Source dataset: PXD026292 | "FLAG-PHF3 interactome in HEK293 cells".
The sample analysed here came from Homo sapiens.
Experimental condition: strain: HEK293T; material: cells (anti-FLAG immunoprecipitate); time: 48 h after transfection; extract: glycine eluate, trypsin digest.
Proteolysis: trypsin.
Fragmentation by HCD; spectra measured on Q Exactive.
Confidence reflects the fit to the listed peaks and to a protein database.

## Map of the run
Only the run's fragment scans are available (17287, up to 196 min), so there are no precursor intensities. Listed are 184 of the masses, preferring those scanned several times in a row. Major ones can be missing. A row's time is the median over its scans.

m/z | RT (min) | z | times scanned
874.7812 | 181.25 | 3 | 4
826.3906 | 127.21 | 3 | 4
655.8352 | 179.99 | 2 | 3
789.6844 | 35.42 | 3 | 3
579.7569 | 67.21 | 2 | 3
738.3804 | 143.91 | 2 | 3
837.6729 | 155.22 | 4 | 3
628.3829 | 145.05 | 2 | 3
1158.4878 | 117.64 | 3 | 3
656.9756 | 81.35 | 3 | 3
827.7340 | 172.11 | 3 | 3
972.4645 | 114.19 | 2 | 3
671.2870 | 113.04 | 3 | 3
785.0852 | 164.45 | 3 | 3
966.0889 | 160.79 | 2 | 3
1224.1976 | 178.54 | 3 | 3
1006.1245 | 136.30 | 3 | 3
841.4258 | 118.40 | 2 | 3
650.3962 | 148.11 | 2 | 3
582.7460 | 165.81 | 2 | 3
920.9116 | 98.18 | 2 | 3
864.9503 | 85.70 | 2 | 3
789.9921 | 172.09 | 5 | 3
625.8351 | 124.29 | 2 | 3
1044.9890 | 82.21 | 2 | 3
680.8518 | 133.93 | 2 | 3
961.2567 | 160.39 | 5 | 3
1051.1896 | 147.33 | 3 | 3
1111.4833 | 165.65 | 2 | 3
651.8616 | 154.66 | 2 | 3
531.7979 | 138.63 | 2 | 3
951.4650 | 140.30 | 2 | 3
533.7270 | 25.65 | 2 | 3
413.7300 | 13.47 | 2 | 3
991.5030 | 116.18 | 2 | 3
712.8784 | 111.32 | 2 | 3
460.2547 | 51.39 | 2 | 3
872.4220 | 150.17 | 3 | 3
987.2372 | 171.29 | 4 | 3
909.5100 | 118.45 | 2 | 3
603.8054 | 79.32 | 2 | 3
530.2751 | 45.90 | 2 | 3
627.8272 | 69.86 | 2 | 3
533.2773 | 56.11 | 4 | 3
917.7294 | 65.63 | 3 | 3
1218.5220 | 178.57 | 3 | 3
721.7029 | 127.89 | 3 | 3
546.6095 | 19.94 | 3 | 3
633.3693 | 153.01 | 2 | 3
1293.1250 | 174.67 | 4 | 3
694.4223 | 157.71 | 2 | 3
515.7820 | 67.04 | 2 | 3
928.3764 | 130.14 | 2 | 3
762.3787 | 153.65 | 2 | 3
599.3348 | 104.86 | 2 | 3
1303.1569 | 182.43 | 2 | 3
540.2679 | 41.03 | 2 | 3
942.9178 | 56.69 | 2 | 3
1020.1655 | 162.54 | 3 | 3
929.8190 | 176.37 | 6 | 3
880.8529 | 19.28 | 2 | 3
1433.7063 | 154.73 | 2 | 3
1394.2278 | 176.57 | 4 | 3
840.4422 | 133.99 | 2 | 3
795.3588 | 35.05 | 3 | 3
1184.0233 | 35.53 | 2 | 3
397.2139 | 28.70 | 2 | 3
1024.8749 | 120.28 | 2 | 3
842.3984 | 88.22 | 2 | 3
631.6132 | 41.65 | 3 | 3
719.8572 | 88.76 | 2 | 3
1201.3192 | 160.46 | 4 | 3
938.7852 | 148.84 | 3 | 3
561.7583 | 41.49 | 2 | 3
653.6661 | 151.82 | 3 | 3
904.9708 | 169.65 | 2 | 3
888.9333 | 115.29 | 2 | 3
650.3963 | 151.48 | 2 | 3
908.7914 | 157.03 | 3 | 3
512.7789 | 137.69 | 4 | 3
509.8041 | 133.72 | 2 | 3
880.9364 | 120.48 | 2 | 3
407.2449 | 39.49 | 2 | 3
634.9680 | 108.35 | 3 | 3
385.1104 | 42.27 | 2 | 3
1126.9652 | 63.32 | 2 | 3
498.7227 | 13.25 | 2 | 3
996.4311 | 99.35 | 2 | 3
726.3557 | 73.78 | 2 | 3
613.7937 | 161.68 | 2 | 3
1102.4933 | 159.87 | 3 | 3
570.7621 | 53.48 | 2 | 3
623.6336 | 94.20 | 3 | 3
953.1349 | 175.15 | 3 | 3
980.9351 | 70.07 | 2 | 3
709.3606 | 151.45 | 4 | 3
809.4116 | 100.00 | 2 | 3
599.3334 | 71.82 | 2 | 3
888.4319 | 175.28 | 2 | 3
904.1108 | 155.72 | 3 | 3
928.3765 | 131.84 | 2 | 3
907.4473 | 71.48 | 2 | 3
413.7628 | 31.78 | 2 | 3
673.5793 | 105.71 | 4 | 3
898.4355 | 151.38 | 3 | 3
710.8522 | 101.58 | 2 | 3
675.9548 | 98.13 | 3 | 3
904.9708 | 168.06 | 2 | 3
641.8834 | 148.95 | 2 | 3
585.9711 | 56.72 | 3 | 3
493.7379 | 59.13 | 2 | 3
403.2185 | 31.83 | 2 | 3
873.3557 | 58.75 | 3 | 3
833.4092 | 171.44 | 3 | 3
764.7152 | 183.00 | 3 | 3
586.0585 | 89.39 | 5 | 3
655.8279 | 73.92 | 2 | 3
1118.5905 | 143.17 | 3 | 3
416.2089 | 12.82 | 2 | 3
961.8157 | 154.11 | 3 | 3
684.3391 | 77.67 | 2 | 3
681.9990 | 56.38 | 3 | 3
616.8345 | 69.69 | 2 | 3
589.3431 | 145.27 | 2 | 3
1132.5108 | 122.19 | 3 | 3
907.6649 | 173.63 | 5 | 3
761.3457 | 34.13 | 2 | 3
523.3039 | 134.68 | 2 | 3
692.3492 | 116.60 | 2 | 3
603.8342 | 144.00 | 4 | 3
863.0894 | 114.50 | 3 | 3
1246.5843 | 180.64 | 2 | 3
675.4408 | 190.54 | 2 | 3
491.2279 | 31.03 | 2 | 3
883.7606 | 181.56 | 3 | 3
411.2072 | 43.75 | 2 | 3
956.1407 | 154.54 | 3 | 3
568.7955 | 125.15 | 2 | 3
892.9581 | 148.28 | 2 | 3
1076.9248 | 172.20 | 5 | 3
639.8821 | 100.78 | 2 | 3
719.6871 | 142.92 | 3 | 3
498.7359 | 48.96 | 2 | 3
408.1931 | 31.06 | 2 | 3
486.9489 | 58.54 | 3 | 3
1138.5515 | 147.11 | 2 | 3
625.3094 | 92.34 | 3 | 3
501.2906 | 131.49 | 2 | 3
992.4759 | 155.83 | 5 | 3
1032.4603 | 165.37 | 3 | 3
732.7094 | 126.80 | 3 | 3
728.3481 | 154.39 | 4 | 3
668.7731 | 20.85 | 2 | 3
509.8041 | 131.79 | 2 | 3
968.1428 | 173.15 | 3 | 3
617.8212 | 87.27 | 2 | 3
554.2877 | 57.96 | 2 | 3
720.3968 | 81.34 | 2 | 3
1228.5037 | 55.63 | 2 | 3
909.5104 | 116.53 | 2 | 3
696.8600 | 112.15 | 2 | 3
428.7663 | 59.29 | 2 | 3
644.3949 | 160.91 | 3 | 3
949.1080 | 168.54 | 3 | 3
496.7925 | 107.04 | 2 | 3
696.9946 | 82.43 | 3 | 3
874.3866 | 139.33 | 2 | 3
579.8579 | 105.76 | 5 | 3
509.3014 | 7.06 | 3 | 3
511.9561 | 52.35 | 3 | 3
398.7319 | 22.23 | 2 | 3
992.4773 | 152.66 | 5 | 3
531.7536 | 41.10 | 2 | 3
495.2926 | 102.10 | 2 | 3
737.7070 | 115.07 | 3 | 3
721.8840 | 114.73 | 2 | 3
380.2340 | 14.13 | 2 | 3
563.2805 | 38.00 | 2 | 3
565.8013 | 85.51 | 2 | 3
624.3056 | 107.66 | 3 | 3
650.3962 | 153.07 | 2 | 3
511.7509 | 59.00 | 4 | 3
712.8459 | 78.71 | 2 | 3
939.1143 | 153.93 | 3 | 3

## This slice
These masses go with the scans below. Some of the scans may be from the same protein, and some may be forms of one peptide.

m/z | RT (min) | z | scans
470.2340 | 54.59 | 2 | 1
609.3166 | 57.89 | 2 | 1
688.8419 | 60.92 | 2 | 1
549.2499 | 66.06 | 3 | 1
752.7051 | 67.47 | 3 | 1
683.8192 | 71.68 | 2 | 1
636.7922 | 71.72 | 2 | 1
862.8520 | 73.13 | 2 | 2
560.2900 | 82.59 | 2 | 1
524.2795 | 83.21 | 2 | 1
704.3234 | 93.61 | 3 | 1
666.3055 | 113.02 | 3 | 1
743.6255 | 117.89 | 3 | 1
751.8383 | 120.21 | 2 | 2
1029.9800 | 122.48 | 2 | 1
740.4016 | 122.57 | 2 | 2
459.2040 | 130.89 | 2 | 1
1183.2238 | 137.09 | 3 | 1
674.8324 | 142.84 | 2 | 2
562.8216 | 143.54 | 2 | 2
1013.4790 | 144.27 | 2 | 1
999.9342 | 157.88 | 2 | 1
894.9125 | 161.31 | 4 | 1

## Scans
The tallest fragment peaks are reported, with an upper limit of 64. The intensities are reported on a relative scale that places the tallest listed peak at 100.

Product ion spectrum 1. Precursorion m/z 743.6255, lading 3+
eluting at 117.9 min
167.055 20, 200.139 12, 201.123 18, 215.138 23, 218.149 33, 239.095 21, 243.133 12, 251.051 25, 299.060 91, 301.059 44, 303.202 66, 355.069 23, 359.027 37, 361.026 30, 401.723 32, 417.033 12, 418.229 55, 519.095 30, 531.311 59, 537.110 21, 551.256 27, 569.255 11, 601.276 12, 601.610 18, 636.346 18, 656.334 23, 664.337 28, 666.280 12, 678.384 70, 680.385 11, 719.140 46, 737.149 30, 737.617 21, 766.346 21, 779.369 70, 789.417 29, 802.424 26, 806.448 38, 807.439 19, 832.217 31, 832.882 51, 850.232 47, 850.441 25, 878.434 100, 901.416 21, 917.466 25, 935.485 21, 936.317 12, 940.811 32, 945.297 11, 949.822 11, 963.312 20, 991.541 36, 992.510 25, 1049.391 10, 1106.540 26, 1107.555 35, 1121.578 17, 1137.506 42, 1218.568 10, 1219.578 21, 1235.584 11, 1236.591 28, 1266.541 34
Assignment: none found

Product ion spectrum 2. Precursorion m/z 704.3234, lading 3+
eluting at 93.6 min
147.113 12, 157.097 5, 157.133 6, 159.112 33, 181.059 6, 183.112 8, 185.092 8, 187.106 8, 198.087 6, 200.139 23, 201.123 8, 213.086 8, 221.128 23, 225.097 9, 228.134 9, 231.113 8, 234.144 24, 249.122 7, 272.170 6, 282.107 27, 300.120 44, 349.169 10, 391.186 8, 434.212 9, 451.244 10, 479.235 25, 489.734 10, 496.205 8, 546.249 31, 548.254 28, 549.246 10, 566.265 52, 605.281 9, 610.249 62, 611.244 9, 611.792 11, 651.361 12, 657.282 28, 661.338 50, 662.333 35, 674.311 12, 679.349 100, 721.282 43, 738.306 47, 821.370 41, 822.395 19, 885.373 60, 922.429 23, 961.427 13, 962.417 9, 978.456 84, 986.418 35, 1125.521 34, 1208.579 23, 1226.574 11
Assignment: NLNHSLPSDFTFQNM(+15.99)N(+0.98)SK (fairly confident, 95%)
Source protein: Serine/threonine-protein kinase 38 (STK38, Q15208)
Assignments: 147.11 (y(1)); 234.14 (y(2)); 349.17 (y(3)); 496.21 (y(4)); 610.25 (y(5)); 738.31 (y(6)); 885.37 (y(7)); 986.42 (y(8)); 228.13 (b(2)); 479.24 (b(4)); 566.27 (b(5)); 679.35 (b(6)); 978.46 (b(9)); 489.73 (b(9) 2+); 1125.52 (b(10)); 1226.57 (b(11)); 546.25 (y(5)-CH4SO); 674.31 (y(6)-CH4SO); 721.28 (y(6)-NH3); 821.37 (y(7)-CH4SO); 231.11 (b(4)-H2O 2+); 548.25 (b(5)-H2O); 549.25 (b(5)-NH3); 661.34 (b(6)-H2O); 961.43 (b(9)-NH3); 605.28 (b(11)-NH3 2+); 200.14 (a(2)); 157.10 (internal PS-CO); 183.11 (internal SL-H2O); 185.09 (internal PS); 201.12 (internal SL); 221.13 (internal FT-CO); 225.10 (internal HS); 249.12 (internal FT); 282.11 (internal PSD-H2O); 300.12 (internal PSD)

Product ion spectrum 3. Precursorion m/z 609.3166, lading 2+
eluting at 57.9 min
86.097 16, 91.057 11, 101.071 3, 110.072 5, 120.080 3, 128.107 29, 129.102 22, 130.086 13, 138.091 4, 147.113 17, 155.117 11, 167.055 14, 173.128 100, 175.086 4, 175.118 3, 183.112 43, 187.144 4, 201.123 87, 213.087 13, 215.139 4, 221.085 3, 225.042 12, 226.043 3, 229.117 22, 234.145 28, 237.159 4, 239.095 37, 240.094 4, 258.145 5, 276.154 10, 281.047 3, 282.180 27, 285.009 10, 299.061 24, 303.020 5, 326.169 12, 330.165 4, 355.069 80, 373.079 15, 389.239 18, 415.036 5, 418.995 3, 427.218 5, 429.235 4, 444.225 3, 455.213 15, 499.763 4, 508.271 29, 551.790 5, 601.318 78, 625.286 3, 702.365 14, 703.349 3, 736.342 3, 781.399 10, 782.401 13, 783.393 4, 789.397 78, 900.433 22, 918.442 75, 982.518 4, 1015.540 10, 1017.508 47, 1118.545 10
Assignment: VTVESTPDLEK (confident, 99%)
Source protein: Ensconsin (MAP7, Q14244)
Assignments: 147.11 (y(1)); 276.15 (y(2)); 389.24 (y(3)); 601.32 (y(5)); 702.37 (y(6)); 789.40 (y(7)); 918.44 (y(8)); 1017.51 (y(9)); 1118.55 (y(10)); 201.12 (b(2)); 429.24 (b(4)); 129.10 (y(1)-H2O); 130.09 (y(1)-NH3); 258.15 (y(2)-H2O); 900.43 (y(8)-H2O); 183.11 (b(2)-H2O); 282.18 (b(3)-H2O); 173.13 (a(2)); 213.09 (internal PD); 229.12 (internal VE); 326.17 (internal PDL); 330.17 (internal TVE); 427.22 (internal TPDL); 455.21 (internal PDLE); 86.10 (immonium L/I)

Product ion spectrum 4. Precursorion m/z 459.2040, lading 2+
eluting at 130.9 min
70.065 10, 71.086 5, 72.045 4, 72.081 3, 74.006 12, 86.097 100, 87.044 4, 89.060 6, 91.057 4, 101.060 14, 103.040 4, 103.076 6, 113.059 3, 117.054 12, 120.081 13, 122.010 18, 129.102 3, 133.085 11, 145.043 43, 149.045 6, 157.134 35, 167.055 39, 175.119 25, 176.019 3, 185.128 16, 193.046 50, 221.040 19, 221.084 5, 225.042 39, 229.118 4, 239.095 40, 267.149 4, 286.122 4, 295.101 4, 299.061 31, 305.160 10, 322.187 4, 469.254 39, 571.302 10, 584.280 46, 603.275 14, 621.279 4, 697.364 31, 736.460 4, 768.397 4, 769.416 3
Assignment: C(+45.99)ALDFFR (confident, 99%)
Source protein: NADH dehydrogenase [ubiquinone] 1 alpha subcomplex subunit 8 (NDUFA8, P51970)
Assignments: 175.12 (y(1)); 322.19 (y(2)); 469.25 (y(3)); 584.28 (y(4)); 697.36 (y(5)); 768.40 (y(6)); 221.04 (b(2)); 305.16 (y(2)-NH3); 122.01 (a(1)); 193.05 (a(2)); 157.13 (internal AL-CO); 185.13 (internal AL); 229.12 (internal LD); 86.10 (immonium L/I); 120.08 (immonium F)

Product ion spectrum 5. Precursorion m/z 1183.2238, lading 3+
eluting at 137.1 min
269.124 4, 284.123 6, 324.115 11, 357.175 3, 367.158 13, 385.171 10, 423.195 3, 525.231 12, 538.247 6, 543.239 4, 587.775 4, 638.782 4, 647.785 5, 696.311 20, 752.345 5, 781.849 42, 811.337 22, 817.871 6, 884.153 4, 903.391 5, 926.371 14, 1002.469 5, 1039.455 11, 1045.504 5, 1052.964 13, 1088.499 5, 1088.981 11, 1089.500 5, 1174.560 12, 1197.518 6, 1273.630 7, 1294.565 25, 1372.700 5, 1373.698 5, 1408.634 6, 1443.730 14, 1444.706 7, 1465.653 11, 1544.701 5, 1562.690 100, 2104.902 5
Assignment: LASPSGSTSSGLEVVAPEGTSAPGGGPGTLDDSATIC(+45.99)R (fairly confident, 90%)
Source protein: Transcription intermediary factor 1-beta (TRIM28, Q13263)
Assignments: 324.12 (y(2)); 538.25 (y(4)); 696.31 (y(6)); 811.34 (y(7)); 926.37 (y(8)); 1039.46 (y(9)); 1197.52 (y(11)); 1294.57 (y(12)); 647.79 (y(12) 2+); 1408.63 (y(14)); 1465.65 (y(15)); 1562.69 (y(16)); 781.85 (y(16) 2+); 2104.90 (y(22)); 1052.96 (y(22) 2+); 1088.50 (y(23) 2+); 1045.50 (b(12)); 1174.56 (b(13)); 1273.63 (b(14)); 1372.70 (b(15)); 1443.73 (b(16)); 638.78 (y(12)-H2O 2+); 1544.70 (y(16)-H2O); 269.12 (internal PGGG); 284.12 (internal PEG); 357.18 (internal TSAP); 385.17 (internal PEGT); 423.20 (internal PGGGPG); 543.24 (internal PEGTSA); 1373.70 (b(15) M+1)

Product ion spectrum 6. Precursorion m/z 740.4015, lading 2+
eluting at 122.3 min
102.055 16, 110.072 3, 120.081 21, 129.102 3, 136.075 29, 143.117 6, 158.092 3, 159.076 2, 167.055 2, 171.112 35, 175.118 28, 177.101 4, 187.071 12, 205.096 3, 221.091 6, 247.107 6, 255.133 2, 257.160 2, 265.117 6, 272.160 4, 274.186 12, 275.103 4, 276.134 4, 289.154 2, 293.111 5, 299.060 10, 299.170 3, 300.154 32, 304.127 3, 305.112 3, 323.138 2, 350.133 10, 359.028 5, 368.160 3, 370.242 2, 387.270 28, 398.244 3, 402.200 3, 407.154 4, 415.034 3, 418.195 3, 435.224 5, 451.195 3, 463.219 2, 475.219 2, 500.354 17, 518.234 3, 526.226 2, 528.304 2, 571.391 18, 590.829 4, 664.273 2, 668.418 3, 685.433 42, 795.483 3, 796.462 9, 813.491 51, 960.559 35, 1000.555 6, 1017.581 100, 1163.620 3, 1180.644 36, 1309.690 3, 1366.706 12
Assignment: LGEYGFQNALIVR (confident, 99%)
Source protein: Albumin (ALB, P02769, Bos taurus), a common contaminant
Assignments: 175.12 (y(1)); 274.19 (y(2)); 387.27 (y(3)); 500.35 (y(4)); 571.39 (y(5)); 685.43 (y(6)); 813.49 (y(7)); 960.56 (y(8)); 1017.58 (y(9)); 1180.64 (y(10)); 590.83 (y(10) 2+); 1309.69 (y(11)); 1366.71 (y(12)); 171.11 (b(2)); 300.15 (b(3)); 463.22 (b(4)); 158.09 (y(1)-NH3); 257.16 (y(2)-NH3); 370.24 (y(3)-NH3); 796.46 (y(7)-NH3); 1000.56 (y(9)-NH3); 1163.62 (y(10)-NH3); 143.12 (a(2)); 272.16 (a(3)); 435.22 (a(4)); 159.08 (internal GE-CO); 177.10 (internal GF-CO); 187.07 (internal GE); 205.10 (internal GF); 221.09 (internal YG); 265.12 (internal EY-CO); 275.10 (internal EY-H2O); 276.13 (internal FQ); 293.11 (internal EY); 299.17 (internal NAL); 350.13 (internal GEY); 368.16 (internal YGF); 407.15 (internal GEYG); 102.06 (immonium E); 120.08 (immonium F); 136.08 (immonium Y)

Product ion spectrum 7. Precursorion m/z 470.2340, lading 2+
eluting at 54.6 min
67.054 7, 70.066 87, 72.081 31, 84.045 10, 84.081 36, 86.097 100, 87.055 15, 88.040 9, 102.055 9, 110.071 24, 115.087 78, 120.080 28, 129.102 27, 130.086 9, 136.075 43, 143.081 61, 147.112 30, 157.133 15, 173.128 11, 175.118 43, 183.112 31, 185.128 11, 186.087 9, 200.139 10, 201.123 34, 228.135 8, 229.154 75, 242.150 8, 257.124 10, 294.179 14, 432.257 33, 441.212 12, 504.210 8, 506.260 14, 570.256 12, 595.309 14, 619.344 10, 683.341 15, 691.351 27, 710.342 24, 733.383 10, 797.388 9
Assignment: AANLEM(+15.99)FK (confident, 99%)
Source protein: Transcriptional repressor p66-beta (GATAD2B, Q8WXI9)
Assignments: 147.11 (y(1)); 294.18 (y(2)); 441.21 (y(3)); 570.26 (y(4)); 683.34 (y(5)); 797.39 (y(6)); 143.08 (b(2)); 257.12 (b(3)); 129.10 (y(1)-H2O); 130.09 (y(1)-NH3); 506.26 (y(4)-CH4SO); 619.34 (y(5)-CH4SO); 733.38 (y(6)-CH4SO); 115.09 (a(2)); 504.21 (internal NLEM(+15.99)); 84.05 (immonium E-H2O); 84.08 (immonium K-NH3); 86.10 (immonium L/I); 87.06 (immonium N); 102.06 (immonium E); 120.08 (immonium F)

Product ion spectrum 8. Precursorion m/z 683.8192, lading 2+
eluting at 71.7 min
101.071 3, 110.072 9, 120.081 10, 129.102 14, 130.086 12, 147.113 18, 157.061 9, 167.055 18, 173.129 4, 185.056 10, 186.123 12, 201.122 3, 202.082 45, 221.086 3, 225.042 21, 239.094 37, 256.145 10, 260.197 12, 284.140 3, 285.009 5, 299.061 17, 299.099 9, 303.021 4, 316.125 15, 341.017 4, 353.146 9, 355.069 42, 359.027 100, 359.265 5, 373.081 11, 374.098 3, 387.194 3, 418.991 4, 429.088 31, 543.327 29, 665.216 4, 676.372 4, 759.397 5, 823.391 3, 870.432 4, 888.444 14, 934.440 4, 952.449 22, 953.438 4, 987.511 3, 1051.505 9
Assignment: SNNVEM(+15.99)DW(+15.99)VLK (leaning, 75%)
Source protein: Heterogeneous nuclear ribonucleoprotein H (HNRNPH1, P31943), if the peptide is right
Assignments: 147.11 (y(1)); 260.20 (y(2)); 359.27 (y(3)); 676.37 (y(5)); 952.45 (y(7)); 1051.51 (y(8)); 202.08 (b(2)); 316.13 (b(3)); 129.10 (y(1)-H2O); 130.09 (y(1)-NH3); 543.33 (y(4)-H2O); 888.44 (y(7)-CH4SO); 934.44 (y(7)-H2O); 987.51 (y(8)-CH4SO); 185.06 (b(2)-NH3); 299.10 (b(3)-NH3)

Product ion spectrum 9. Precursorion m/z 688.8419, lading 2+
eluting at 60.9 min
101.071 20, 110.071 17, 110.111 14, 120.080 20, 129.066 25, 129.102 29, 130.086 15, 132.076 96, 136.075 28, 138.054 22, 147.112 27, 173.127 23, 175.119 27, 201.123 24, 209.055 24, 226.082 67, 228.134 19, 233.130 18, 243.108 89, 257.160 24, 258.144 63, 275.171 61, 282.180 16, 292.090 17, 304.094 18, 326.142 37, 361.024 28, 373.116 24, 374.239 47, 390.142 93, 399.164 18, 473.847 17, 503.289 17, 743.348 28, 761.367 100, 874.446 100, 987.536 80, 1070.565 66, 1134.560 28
Assignment: NQM(+15.99)LIEEEVQK (confident, 99%)
Source protein: Ubiquitin carboxyl-terminal hydrolase isozyme L5 (UCHL5, Q9Y5K5)
Assignments: 147.11 (y(1)); 275.17 (y(2)); 374.24 (y(3)); 503.29 (y(4)); 761.37 (y(6)); 874.45 (y(7)); 987.54 (y(8)); 1134.56 (y(9)); 243.11 (b(2)); 390.14 (b(3)); 129.10 (y(1)-H2O); 130.09 (y(1)-NH3); 257.16 (y(2)-H2O); 258.14 (y(2)-NH3); 743.35 (y(6)-H2O); 1070.57 (y(9)-CH4SO); 226.08 (b(2)-NH3); 373.12 (b(3)-NH3); 228.13 (internal VQ); 101.07 (immonium Q)

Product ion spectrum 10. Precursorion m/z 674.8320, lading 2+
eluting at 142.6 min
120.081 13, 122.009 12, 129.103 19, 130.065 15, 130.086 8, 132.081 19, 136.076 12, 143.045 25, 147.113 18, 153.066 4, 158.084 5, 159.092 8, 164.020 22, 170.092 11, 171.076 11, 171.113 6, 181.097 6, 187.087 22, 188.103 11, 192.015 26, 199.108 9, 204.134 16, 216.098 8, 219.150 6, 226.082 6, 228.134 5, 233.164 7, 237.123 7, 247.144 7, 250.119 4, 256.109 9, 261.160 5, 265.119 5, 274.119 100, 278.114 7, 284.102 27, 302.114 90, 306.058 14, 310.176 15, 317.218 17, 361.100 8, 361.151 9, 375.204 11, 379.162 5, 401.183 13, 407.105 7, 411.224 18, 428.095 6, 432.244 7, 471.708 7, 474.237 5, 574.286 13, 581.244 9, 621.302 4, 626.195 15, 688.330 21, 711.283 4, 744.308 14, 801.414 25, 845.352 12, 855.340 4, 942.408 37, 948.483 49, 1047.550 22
Assignment: DWVFINYTYK (tentative, 50%); or DWVFLNYTYK (tentative, 50%)
Source protein: Serine/threonine-protein kinase 38 (STK38, Q15208) (or a close relative)
Assignments, taking the likeliest candidate: 147.11 (y(1)); 310.18 (y(2)); 411.22 (y(3)); 574.29 (y(4)); 688.33 (y(5)); 801.41 (y(6)); 948.48 (y(7)); 1047.55 (y(8)); 302.11 (b(2)); 401.18 (b(3)); 129.10 (y(1)-H2O); 130.09 (y(1)-NH3); 284.10 (b(2)-H2O); 274.12 (a(2)); 219.15 (internal VF-CO); 228.13 (internal IN); 233.16 (internal FI-CO); 237.12 (internal YT-CO); 247.14 (internal VF); 250.12 (internal NY-CO); 261.16 (internal FI); 265.12 (internal YT); 278.11 (internal NY); 361.15 (internal NYT-H2O); 375.20 (internal FIN); 379.16 (internal NYT); 120.08 (immonium F); 136.08 (immonium Y); 159.09 (immonium W)

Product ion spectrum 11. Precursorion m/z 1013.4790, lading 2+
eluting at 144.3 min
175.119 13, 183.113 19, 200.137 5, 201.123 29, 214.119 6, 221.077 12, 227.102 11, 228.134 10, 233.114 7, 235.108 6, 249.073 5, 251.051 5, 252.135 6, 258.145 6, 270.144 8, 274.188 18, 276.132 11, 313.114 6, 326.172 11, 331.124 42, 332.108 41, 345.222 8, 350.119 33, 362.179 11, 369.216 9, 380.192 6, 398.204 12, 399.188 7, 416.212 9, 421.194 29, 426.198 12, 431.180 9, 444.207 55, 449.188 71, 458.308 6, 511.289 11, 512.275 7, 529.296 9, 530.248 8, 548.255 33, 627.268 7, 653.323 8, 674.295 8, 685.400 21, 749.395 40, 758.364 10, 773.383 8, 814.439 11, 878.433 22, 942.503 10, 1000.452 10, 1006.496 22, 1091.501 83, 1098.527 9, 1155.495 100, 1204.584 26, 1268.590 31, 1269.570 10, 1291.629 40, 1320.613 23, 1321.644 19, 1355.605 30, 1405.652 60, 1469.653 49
Assignment: ISGADINSIC(+45.99)QESGM(+15.99)LAVR (confident, 99%)
Source protein: 26S proteasome regulatory subunit 6B (PSMC4, P43686)
Assignments: 175.12 (y(1)); 274.19 (y(2)); 345.22 (y(3)); 458.31 (y(4)); 749.40 (y(7)); 878.43 (y(8)); 1006.50 (y(9)); 1155.50 (y(10)); 1268.59 (y(11)); 1355.61 (y(12)); 1469.65 (y(13)); 201.12 (b(2)); 258.15 (b(3)); 444.21 (b(5)); 758.36 (b(8)); 685.40 (y(7)-CH4SO); 814.44 (y(8)-CH4SO); 942.50 (y(9)-CH4SO); 1091.50 (y(10)-CH4SO); 1204.58 (y(11)-CH4SO); 1405.65 (y(13)-CH4SO); 183.11 (b(2)-H2O); 426.20 (b(5)-H2O); 653.32 (b(7)-H2O); 416.21 (a(5)); 331.12 (internal SGAD); 332.11 (internal SIC(+45.99)-H2O); 350.12 (internal SIC(+45.99))

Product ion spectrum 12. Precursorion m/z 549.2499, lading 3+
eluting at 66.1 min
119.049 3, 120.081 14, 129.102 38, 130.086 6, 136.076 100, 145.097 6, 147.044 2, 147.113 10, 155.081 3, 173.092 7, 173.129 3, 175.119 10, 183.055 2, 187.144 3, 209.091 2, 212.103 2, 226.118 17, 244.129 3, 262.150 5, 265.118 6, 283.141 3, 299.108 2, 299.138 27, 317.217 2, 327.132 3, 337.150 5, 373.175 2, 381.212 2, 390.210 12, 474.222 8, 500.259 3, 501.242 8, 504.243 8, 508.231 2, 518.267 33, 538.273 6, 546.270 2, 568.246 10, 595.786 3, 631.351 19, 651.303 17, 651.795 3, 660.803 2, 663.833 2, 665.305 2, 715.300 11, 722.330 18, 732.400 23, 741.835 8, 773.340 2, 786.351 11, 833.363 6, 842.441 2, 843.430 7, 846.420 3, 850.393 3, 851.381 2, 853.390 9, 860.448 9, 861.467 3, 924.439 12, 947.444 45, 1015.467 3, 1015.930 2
Assignment: YYEDKPQGGAC(+45.99)AGLK (confident, 99%)
Source protein: Cytochrome c oxidase assembly factor 5 (COA5, Q86WW8)
Assignments: 147.11 (y(1)); 317.22 (y(3)); 665.31 (y(7)); 722.33 (y(8)); 850.39 (y(9)); 947.44 (y(10)); 474.22 (y(10) 2+); 538.27 (y(11) 2+); 595.79 (y(12) 2+); 741.84 (y(14) 2+); 327.13 (b(2)); 129.10 (y(1)-H2O); 130.09 (y(1)-NH3); 833.36 (y(9)-NH3); 651.30 (y(13)-H2O 2+); 651.80 (y(13)-NH3 2+); 299.14 (a(2)); 226.12 (internal PQ); 244.13 (internal DK); 283.14 (internal PQG); 136.08 (immonium Y)
Looks chimeric with: KYEM(+15.99)FAQTLQQSR (3+), giving 175.12 (y(1)); 262.15 (y(2)); 390.21 (y(3)); 518.27 (y(4)); 568.25 (b(4)); 631.35 (y(5)); 732.40 (y(6)); 786.35 (b(6))

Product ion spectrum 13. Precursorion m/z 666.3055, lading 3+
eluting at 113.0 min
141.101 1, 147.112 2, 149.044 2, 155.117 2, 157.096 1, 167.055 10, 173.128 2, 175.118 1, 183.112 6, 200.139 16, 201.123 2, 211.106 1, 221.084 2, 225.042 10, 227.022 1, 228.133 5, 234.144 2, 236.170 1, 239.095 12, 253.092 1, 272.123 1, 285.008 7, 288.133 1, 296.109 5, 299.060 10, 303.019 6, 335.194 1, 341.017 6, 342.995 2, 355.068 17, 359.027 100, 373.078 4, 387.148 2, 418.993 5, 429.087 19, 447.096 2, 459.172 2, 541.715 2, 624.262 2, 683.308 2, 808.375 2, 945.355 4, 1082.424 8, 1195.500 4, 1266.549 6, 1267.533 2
Assignment: NLDSTTVAIHDEEIYC(+45.99)K (confident, 99%)
Source protein: Cysteine and glycine-rich protein 2 (CSRP2, Q16527)
Assignments: 147.11 (y(1)); 296.11 (y(2)); 459.17 (y(3)); 1082.42 (y(8)); 541.72 (y(8) 2+); 1195.50 (y(9)); 1266.55 (y(10)); 683.31 (y(11) 2+); 228.13 (b(2)); 211.11 (b(2)-NH3); 200.14 (a(2))

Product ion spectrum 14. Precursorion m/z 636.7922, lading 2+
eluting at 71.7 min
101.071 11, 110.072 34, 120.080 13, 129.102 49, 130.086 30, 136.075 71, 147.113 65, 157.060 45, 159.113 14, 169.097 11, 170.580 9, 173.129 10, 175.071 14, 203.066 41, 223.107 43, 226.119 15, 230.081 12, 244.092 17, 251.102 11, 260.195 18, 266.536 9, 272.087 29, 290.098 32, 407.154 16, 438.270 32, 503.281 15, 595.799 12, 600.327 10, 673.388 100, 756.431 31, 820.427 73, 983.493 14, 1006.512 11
Assignment: SDSYM(+15.99)GLDQIK (confident, 99%)
Source protein: Translocation protein SEC63 homolog (SEC63, Q9UGP8)
Assignments: 147.11 (y(1)); 260.20 (y(2)); 503.28 (y(4)); 673.39 (y(6)); 820.43 (y(7)); 983.49 (y(8)); 203.07 (b(2)); 290.10 (b(3)); 129.10 (y(1)-H2O); 130.09 (y(1)-NH3); 272.09 (b(3)-H2O); 175.07 (a(2)); 223.11 (internal SY-CO); 244.09 (internal DQ); 251.10 (internal SY); 101.07 (immonium Q); 136.08 (immonium Y)

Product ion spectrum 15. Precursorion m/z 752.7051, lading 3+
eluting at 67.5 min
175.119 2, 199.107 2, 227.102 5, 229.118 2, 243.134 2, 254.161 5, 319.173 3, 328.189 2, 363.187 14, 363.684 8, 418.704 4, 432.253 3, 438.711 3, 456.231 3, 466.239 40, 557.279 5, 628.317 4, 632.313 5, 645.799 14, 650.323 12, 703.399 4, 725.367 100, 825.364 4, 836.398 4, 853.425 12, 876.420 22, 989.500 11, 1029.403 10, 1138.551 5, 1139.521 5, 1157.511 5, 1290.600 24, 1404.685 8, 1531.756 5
Assignment: PRPDPSPEIEGDLQPATHGSR (confident, 99%)
Source protein: NADH dehydrogenase [ubiquinone] 1 alpha subcomplex subunit 8 (NDUFA8, P51970)
Assignments: 175.12 (y(1)); 319.17 (y(3)); 456.23 (y(4)); 557.28 (y(5)); 628.32 (y(6)); 725.37 (y(7)); 363.19 (y(7) 2+); 853.43 (y(8)); 1138.55 (y(11)); 254.16 (b(2)); 466.24 (b(4)); 650.32 (b(6)); 876.42 (b(8)); 438.71 (b(8) 2+); 989.50 (b(9)); 1290.60 (b(12)); 645.80 (b(12) 2+); 836.40 (y(8)-NH3); 418.70 (y(8)-NH3 2+); 632.31 (b(6)-H2O); 199.11 (internal PE-CO); 227.10 (internal PE); 229.12 (internal DL); 243.13 (internal EI)

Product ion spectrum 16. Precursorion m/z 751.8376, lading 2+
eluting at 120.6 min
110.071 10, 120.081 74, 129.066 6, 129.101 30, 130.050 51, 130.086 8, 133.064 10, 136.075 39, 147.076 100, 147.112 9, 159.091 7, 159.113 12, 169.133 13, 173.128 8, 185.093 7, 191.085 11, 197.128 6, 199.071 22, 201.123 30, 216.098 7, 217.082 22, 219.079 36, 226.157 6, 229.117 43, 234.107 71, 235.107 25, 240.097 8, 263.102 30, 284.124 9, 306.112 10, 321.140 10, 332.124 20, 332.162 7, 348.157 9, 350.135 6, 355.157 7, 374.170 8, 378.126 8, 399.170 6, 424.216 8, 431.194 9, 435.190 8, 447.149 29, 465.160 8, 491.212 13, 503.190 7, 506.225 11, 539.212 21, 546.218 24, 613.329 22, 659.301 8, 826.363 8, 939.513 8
Assignment: IDFDSVSSIM(+15.99)ASSQ (confident, 99%)
Source protein: Eukaryotic translation initiation factor 3 subunit K (EIF3K, Q9UBQ5)
Assignments: 147.08 (y(1)); 234.11 (y(2)); 321.14 (y(3)); 539.21 (y(5)); 826.36 (y(8)); 229.12 (b(2)); 491.21 (b(4)); 129.07 (y(1)-H2O); 130.05 (y(1)-NH3); 216.10 (y(2)-H2O); 217.08 (y(2)-NH3); 374.17 (y(4)-H2O); 659.30 (b(6)-H2O); 201.12 (a(2)); 191.09 (internal M(+15.99)A-CO); 219.08 (internal M(+15.99)A); 235.11 (internal DF-CO); 263.10 (internal DF); 306.11 (internal M(+15.99)AS); 332.12 (internal FDS-H2O); 332.16 (internal IM(+15.99)A); 348.16 (internal SIM(+15.99)); 350.14 (internal FDS); 378.13 (internal DFD); 435.19 (internal SSIM(+15.99)); 465.16 (internal DFDS); 120.08 (immonium F)

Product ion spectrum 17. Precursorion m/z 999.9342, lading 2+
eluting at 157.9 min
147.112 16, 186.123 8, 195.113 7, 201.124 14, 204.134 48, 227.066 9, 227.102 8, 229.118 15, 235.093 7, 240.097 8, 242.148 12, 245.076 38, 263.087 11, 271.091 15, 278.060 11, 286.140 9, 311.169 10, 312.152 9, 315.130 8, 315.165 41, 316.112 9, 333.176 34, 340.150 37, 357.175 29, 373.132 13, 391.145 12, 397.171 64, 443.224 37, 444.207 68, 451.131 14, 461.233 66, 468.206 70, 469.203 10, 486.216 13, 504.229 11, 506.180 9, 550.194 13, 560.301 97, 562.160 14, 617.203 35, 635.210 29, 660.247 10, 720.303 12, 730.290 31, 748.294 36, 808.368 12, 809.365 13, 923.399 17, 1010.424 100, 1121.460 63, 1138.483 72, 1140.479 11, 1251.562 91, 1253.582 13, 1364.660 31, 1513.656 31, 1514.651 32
Assignment: EDLGAC(+45.99)LLQSDC(+45.99)VVQEGK (confident, 99%)
Source protein: Cytochrome c oxidase assembly factor 5 (COA5, Q86WW8)
Assignments: 147.11 (y(1)); 204.13 (y(2)); 333.18 (y(3)); 461.23 (y(4)); 560.30 (y(5)); 808.37 (y(7)); 923.40 (y(8)); 1010.42 (y(9)); 1138.48 (y(10)); 1251.56 (y(11)); 1364.66 (y(12)); 1513.66 (y(13)); 245.08 (b(2)); 486.22 (b(5)); 635.21 (b(6)); 748.29 (b(7)); 186.12 (y(2)-H2O); 315.17 (y(3)-H2O); 443.22 (y(4)-H2O); 444.21 (y(4)-NH3); 1121.46 (y(10)-NH3); 227.07 (b(2)-H2O); 340.15 (b(3)-H2O); 397.17 (b(4)-H2O); 468.21 (b(5)-H2O); 617.20 (b(6)-H2O); 730.29 (b(7)-H2O); 720.30 (a(7)); 201.12 (internal DL-CO); 229.12 (internal DL); 235.09 (internal C(+45.99)L-CO); 242.15 (internal LQ); 263.09 (internal C(+45.99)L); 278.06 (internal GAC(+45.99)); 286.14 (internal DLG); 315.13 (internal QEG); 357.18 (internal VQE); 391.15 (internal LGAC(+45.99)); 451.13 (internal SDC(+45.99)V); 504.23 (internal C(+45.99)LLQ); 809.37 (y(7) M+1); 1514.65 (y(13) M+1)

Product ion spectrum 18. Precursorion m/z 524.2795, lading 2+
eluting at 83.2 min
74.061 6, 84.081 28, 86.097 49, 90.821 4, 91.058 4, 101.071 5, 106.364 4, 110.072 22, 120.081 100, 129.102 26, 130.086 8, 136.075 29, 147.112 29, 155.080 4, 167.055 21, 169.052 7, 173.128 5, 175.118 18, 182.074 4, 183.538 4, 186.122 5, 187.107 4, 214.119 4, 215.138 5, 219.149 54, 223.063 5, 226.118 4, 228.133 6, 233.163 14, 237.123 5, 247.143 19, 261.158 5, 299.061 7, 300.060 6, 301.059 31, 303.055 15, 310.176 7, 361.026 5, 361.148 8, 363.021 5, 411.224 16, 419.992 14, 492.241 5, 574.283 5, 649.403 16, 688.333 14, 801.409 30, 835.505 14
Assignment: VFINYTYK (fairly confident, 90%); or VFLNYTYK (doubtful, 10%)
Source protein: Serine/threonine-protein kinase 38 (STK38, Q15208) (or a close relative)
Assignments, taking the likeliest candidate: 147.11 (y(1)); 310.18 (y(2)); 411.22 (y(3)); 574.28 (y(4)); 688.33 (y(5)); 801.41 (y(6)); 247.14 (b(2)); 129.10 (y(1)-H2O); 130.09 (y(1)-NH3); 219.15 (a(2)); 228.13 (internal IN); 233.16 (internal FI-CO); 261.16 (internal FI); 492.24 (internal INYT); 74.06 (immonium T); 84.08 (immonium K-NH3); 86.10 (immonium L/I); 120.08 (immonium F); 136.08 (immonium Y)

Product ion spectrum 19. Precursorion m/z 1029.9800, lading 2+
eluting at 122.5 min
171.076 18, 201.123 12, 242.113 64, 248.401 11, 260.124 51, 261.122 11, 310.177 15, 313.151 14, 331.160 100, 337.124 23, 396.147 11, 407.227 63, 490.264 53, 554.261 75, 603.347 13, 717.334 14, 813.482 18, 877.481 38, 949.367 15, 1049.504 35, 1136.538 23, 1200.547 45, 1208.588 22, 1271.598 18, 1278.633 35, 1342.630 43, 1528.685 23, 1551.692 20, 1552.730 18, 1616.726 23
Assignment: STAALSGEAASC(+45.99)SPIIM(+15.99)PYK (confident, 99%)
Source protein: Ensconsin (MAP7, Q14244)
Assignments: 310.18 (y(2)); 407.23 (y(3)); 554.26 (y(4)); 877.48 (y(7)); 1200.55 (y(10)); 1271.60 (y(11)); 1342.63 (y(12)); 1528.69 (y(14)); 260.12 (b(3)); 331.16 (b(4)); 717.33 (b(8)); 490.26 (y(4)-CH4SO); 603.35 (y(5)-CH4SO); 813.48 (y(7)-CH4SO); 171.08 (b(2)-H2O); 242.11 (b(3)-H2O); 313.15 (b(4)-H2O); 201.12 (internal LS); 261.12 (internal PY)

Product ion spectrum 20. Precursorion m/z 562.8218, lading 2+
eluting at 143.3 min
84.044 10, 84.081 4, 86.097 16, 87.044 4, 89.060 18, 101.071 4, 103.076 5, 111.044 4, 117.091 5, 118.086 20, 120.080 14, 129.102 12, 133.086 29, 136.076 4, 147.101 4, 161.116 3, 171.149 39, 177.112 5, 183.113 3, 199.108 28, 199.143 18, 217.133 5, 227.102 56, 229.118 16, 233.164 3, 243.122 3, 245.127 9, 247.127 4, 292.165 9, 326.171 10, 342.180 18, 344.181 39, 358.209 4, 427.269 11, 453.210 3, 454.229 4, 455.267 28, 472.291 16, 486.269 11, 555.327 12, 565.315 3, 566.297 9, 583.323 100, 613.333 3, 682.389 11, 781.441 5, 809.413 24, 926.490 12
Assignment: none found

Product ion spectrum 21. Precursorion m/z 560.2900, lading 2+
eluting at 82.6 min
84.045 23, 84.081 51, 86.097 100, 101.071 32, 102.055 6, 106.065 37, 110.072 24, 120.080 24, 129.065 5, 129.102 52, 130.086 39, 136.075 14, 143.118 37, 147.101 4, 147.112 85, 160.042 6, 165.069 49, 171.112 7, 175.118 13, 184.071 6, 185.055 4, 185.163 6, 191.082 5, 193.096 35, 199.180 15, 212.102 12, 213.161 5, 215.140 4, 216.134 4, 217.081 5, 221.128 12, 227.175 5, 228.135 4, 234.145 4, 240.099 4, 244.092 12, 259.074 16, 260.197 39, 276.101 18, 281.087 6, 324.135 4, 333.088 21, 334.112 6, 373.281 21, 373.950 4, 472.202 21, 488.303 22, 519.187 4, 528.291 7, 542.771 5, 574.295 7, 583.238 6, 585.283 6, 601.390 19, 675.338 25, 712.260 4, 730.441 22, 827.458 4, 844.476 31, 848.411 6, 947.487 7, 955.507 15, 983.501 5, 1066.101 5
Assignment: M(+15.99)QNELDILK (confident, 99%)
Source protein: Isoform 4 of Inhibitor of nuclear factor kappa-B kinase-interacting protein (IKBIP, Q70UQ0-4)
Assignments: 147.11 (y(1)); 260.20 (y(2)); 373.28 (y(3)); 488.30 (y(4)); 601.39 (y(5)); 730.44 (y(6)); 844.48 (y(7)); 276.10 (b(2)); 519.19 (b(4)); 129.10 (y(1)-H2O); 130.09 (y(1)-NH3); 955.51 (y(8)-NH3); 212.10 (b(2)-CH4SO); 259.07 (b(2)-NH3); 528.29 (prec-CH4SO 2+); 472.20 (internal NELD); 84.05 (immonium E-H2O); 84.08 (immonium K-NH3); 86.10 (immonium L/I); 101.07 (immonium Q); 102.06 (immonium E)

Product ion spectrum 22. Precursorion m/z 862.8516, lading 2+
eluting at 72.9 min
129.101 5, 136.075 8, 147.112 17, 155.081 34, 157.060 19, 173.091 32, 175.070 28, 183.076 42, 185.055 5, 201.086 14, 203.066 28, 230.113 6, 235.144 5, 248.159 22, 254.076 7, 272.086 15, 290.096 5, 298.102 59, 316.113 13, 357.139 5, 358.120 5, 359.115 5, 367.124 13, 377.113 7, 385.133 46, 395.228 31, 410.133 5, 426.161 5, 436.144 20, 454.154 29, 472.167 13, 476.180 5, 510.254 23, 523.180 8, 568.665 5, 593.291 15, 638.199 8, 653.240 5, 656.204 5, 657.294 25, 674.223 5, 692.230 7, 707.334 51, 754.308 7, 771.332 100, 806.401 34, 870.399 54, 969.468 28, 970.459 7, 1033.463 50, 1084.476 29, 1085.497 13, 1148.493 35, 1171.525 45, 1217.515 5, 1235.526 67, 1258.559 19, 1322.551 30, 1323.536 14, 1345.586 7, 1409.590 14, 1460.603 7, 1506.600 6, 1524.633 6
Assignment: EADSSSDYVNM(+15.99)DFTK (confident, 99%)
Source protein: Insulin receptor substrate 4 (IRS4, O14654)
Assignments: 147.11 (y(1)); 248.16 (y(2)); 395.23 (y(3)); 510.25 (y(4)); 657.29 (y(5)); 771.33 (y(6)); 870.40 (y(7)); 1033.46 (y(8)); 1148.49 (y(9)); 1235.53 (y(10)); 1322.55 (y(11)); 1409.59 (y(12)); 201.09 (b(2)); 316.11 (b(3)); 692.23 (b(7)); 129.10 (y(1)-H2O); 593.29 (y(5)-CH4SO); 707.33 (y(6)-CH4SO); 754.31 (y(6)-NH3); 806.40 (y(7)-CH4SO); 969.47 (y(8)-CH4SO); 1171.53 (y(10)-CH4SO); 1217.52 (y(10)-H2O); 1258.56 (y(11)-CH4SO); 1345.59 (y(12)-CH4SO); 1460.60 (y(13)-CH4SO); 1506.60 (y(13)-H2O); 183.08 (b(2)-H2O); 298.10 (b(3)-H2O); 385.13 (b(4)-H2O); 472.17 (b(5)-H2O); 674.22 (b(7)-H2O); 173.09 (a(2)); 157.06 (internal SS-H2O); 175.07 (internal SS); 185.06 (internal DS-H2O); 203.07 (internal DS); 272.09 (internal DSS-H2O); 290.10 (internal DSS); 377.11 (internal NM(+15.99)D); 410.13 (internal M(+15.99)DF); 476.18 (internal VNM(+15.99)D); 136.08 (immonium Y)

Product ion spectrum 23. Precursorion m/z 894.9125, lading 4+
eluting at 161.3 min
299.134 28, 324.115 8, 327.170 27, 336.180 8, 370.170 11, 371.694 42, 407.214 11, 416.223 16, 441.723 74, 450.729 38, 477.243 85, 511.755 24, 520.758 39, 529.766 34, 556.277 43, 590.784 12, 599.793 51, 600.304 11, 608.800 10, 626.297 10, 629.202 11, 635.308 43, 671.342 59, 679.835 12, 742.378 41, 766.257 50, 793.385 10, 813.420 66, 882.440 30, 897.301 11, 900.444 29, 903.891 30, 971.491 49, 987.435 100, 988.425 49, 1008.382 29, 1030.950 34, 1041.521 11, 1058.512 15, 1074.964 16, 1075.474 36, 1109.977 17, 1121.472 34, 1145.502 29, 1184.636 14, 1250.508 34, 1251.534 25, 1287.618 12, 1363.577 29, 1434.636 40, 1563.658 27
Assignment: RSTAPSAAASASASAAASSPAGGGAEALELLEHC(+45.99)GVC(+45.99)R (confident, 99%)
Source protein: Transcription intermediary factor 1-beta (TRIM28, Q13263)
Assignments: 324.12 (y(2)); 629.20 (y(5)); 766.26 (y(6)); 1008.38 (y(8)); 1121.47 (y(9)); 1250.51 (y(10)); 1363.58 (y(11)); 1434.64 (y(12)); 1563.66 (y(13)); 987.44 (y(19) 2+); 1030.95 (y(20) 2+); 1109.98 (y(22) 2+); 1145.50 (y(23) 2+); 416.22 (b(4)); 600.30 (b(6)); 671.34 (b(7)); 336.18 (b(7) 2+); 742.38 (b(8)); 371.69 (b(8) 2+); 813.42 (b(9)); 407.21 (b(9) 2+); 900.44 (b(10)); 450.73 (b(10) 2+); 971.49 (b(11)); 1058.51 (b(12)); 529.77 (b(12) 2+); 608.80 (b(14) 2+); 1287.62 (b(15)); 679.84 (b(16) 2+); 1251.53 (y(26)-NH3 2+); 327.17 (b(7)-H2O 2+); 882.44 (b(10)-H2O); 441.72 (b(10)-H2O 2+); 477.24 (b(11)-H2O 2+); 520.76 (b(12)-H2O 2+); 556.28 (b(13)-H2O 2+); 599.79 (b(14)-H2O 2+); 635.31 (b(15)-H2O 2+); 793.39 (b(19)-H2O 2+)

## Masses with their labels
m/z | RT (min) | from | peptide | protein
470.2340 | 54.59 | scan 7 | AANLEM(+15.99)FK | GATAD2B
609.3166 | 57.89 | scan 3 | VTVESTPDLEK | MAP7
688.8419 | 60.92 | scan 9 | NQM(+15.99)LIEEEVQK | UCHL5
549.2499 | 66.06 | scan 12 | YYEDKPQGGAC(+45.99)AGLK | COA5
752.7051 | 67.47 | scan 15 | PRPDPSPEIEGDLQPATHGSR | NDUFA8
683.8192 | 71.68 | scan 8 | SNNVEM(+15.99)DW(+15.99)VLK (uncertain) | HNRNPH1, if the peptide is right
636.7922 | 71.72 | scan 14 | SDSYM(+15.99)GLDQIK | SEC63
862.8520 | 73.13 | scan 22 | EADSSSDYVNM(+15.99)DFTK | IRS4
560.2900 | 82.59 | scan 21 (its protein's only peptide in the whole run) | M(+15.99)QNELDILK | IKBIP (rests on one peptide)
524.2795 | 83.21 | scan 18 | VFINYTYK | STK38 (or a close relative)
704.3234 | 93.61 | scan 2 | NLNHSLPSDFTFQNM(+15.99)N(+0.98)SK | STK38
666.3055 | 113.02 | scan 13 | NLDSTTVAIHDEEIYC(+45.99)K | CSRP2
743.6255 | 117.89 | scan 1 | unlabelled | -
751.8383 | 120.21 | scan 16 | IDFDSVSSIM(+15.99)ASSQ | EIF3K
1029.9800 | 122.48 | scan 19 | STAALSGEAASC(+45.99)SPIIM(+15.99)PYK | MAP7
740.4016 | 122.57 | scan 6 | LGEYGFQNALIVR | ALB of Bos taurus, a contaminant
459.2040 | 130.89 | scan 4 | C(+45.99)ALDFFR | NDUFA8
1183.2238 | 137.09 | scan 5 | LASPSGSTSSGLEVVAPEGTSAPGGGPGTLDDSATIC(+45.99)R | TRIM28
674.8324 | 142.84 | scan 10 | DWVFINYTYK (I or L uncertain) | STK38 (or a close relative)
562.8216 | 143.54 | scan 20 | unlabelled | -
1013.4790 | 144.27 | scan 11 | ISGADINSIC(+45.99)QESGM(+15.99)LAVR | PSMC4
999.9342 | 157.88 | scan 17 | EDLGAC(+45.99)LLQSDC(+45.99)VVQEGK | COA5
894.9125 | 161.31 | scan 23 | RSTAPSAAASASASAAASSPAGGGAEALELLEHC(+45.99)GVC(+45.99)R | TRIM28

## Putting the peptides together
- Scans 2, 10 and 18: 3 peptides of Serine/threonine-protein kinase 38 (STK38, Q15208). These scans cover residues 248-265 and 437-446 of its 465 residues. 2 of the peptides could also come from a close relative.
- Scans 3 and 19: 2 peptides of Ensconsin (MAP7, Q14244). These scans cover residues 242-261 and 668-678 of its 749 residues.
- Scans 4 and 15: 2 peptides of NADH dehydrogenase [ubiquinone] 1 alpha subcomplex subunit 8 (NDUFA8, P51970). These scans cover residues 66-72 and 146-166 of its 172 residues.
- Scans 5 and 23: 2 peptides of Transcription intermediary factor 1-beta (TRIM28, Q13263). These scans cover residues 32-69 and 592-629 of its 835 residues.
- Scans 12 and 17: 2 peptides of Cytochrome c oxidase assembly factor 5 (COA5, Q86WW8). These scans cover residues 4-36 of its 74 residues.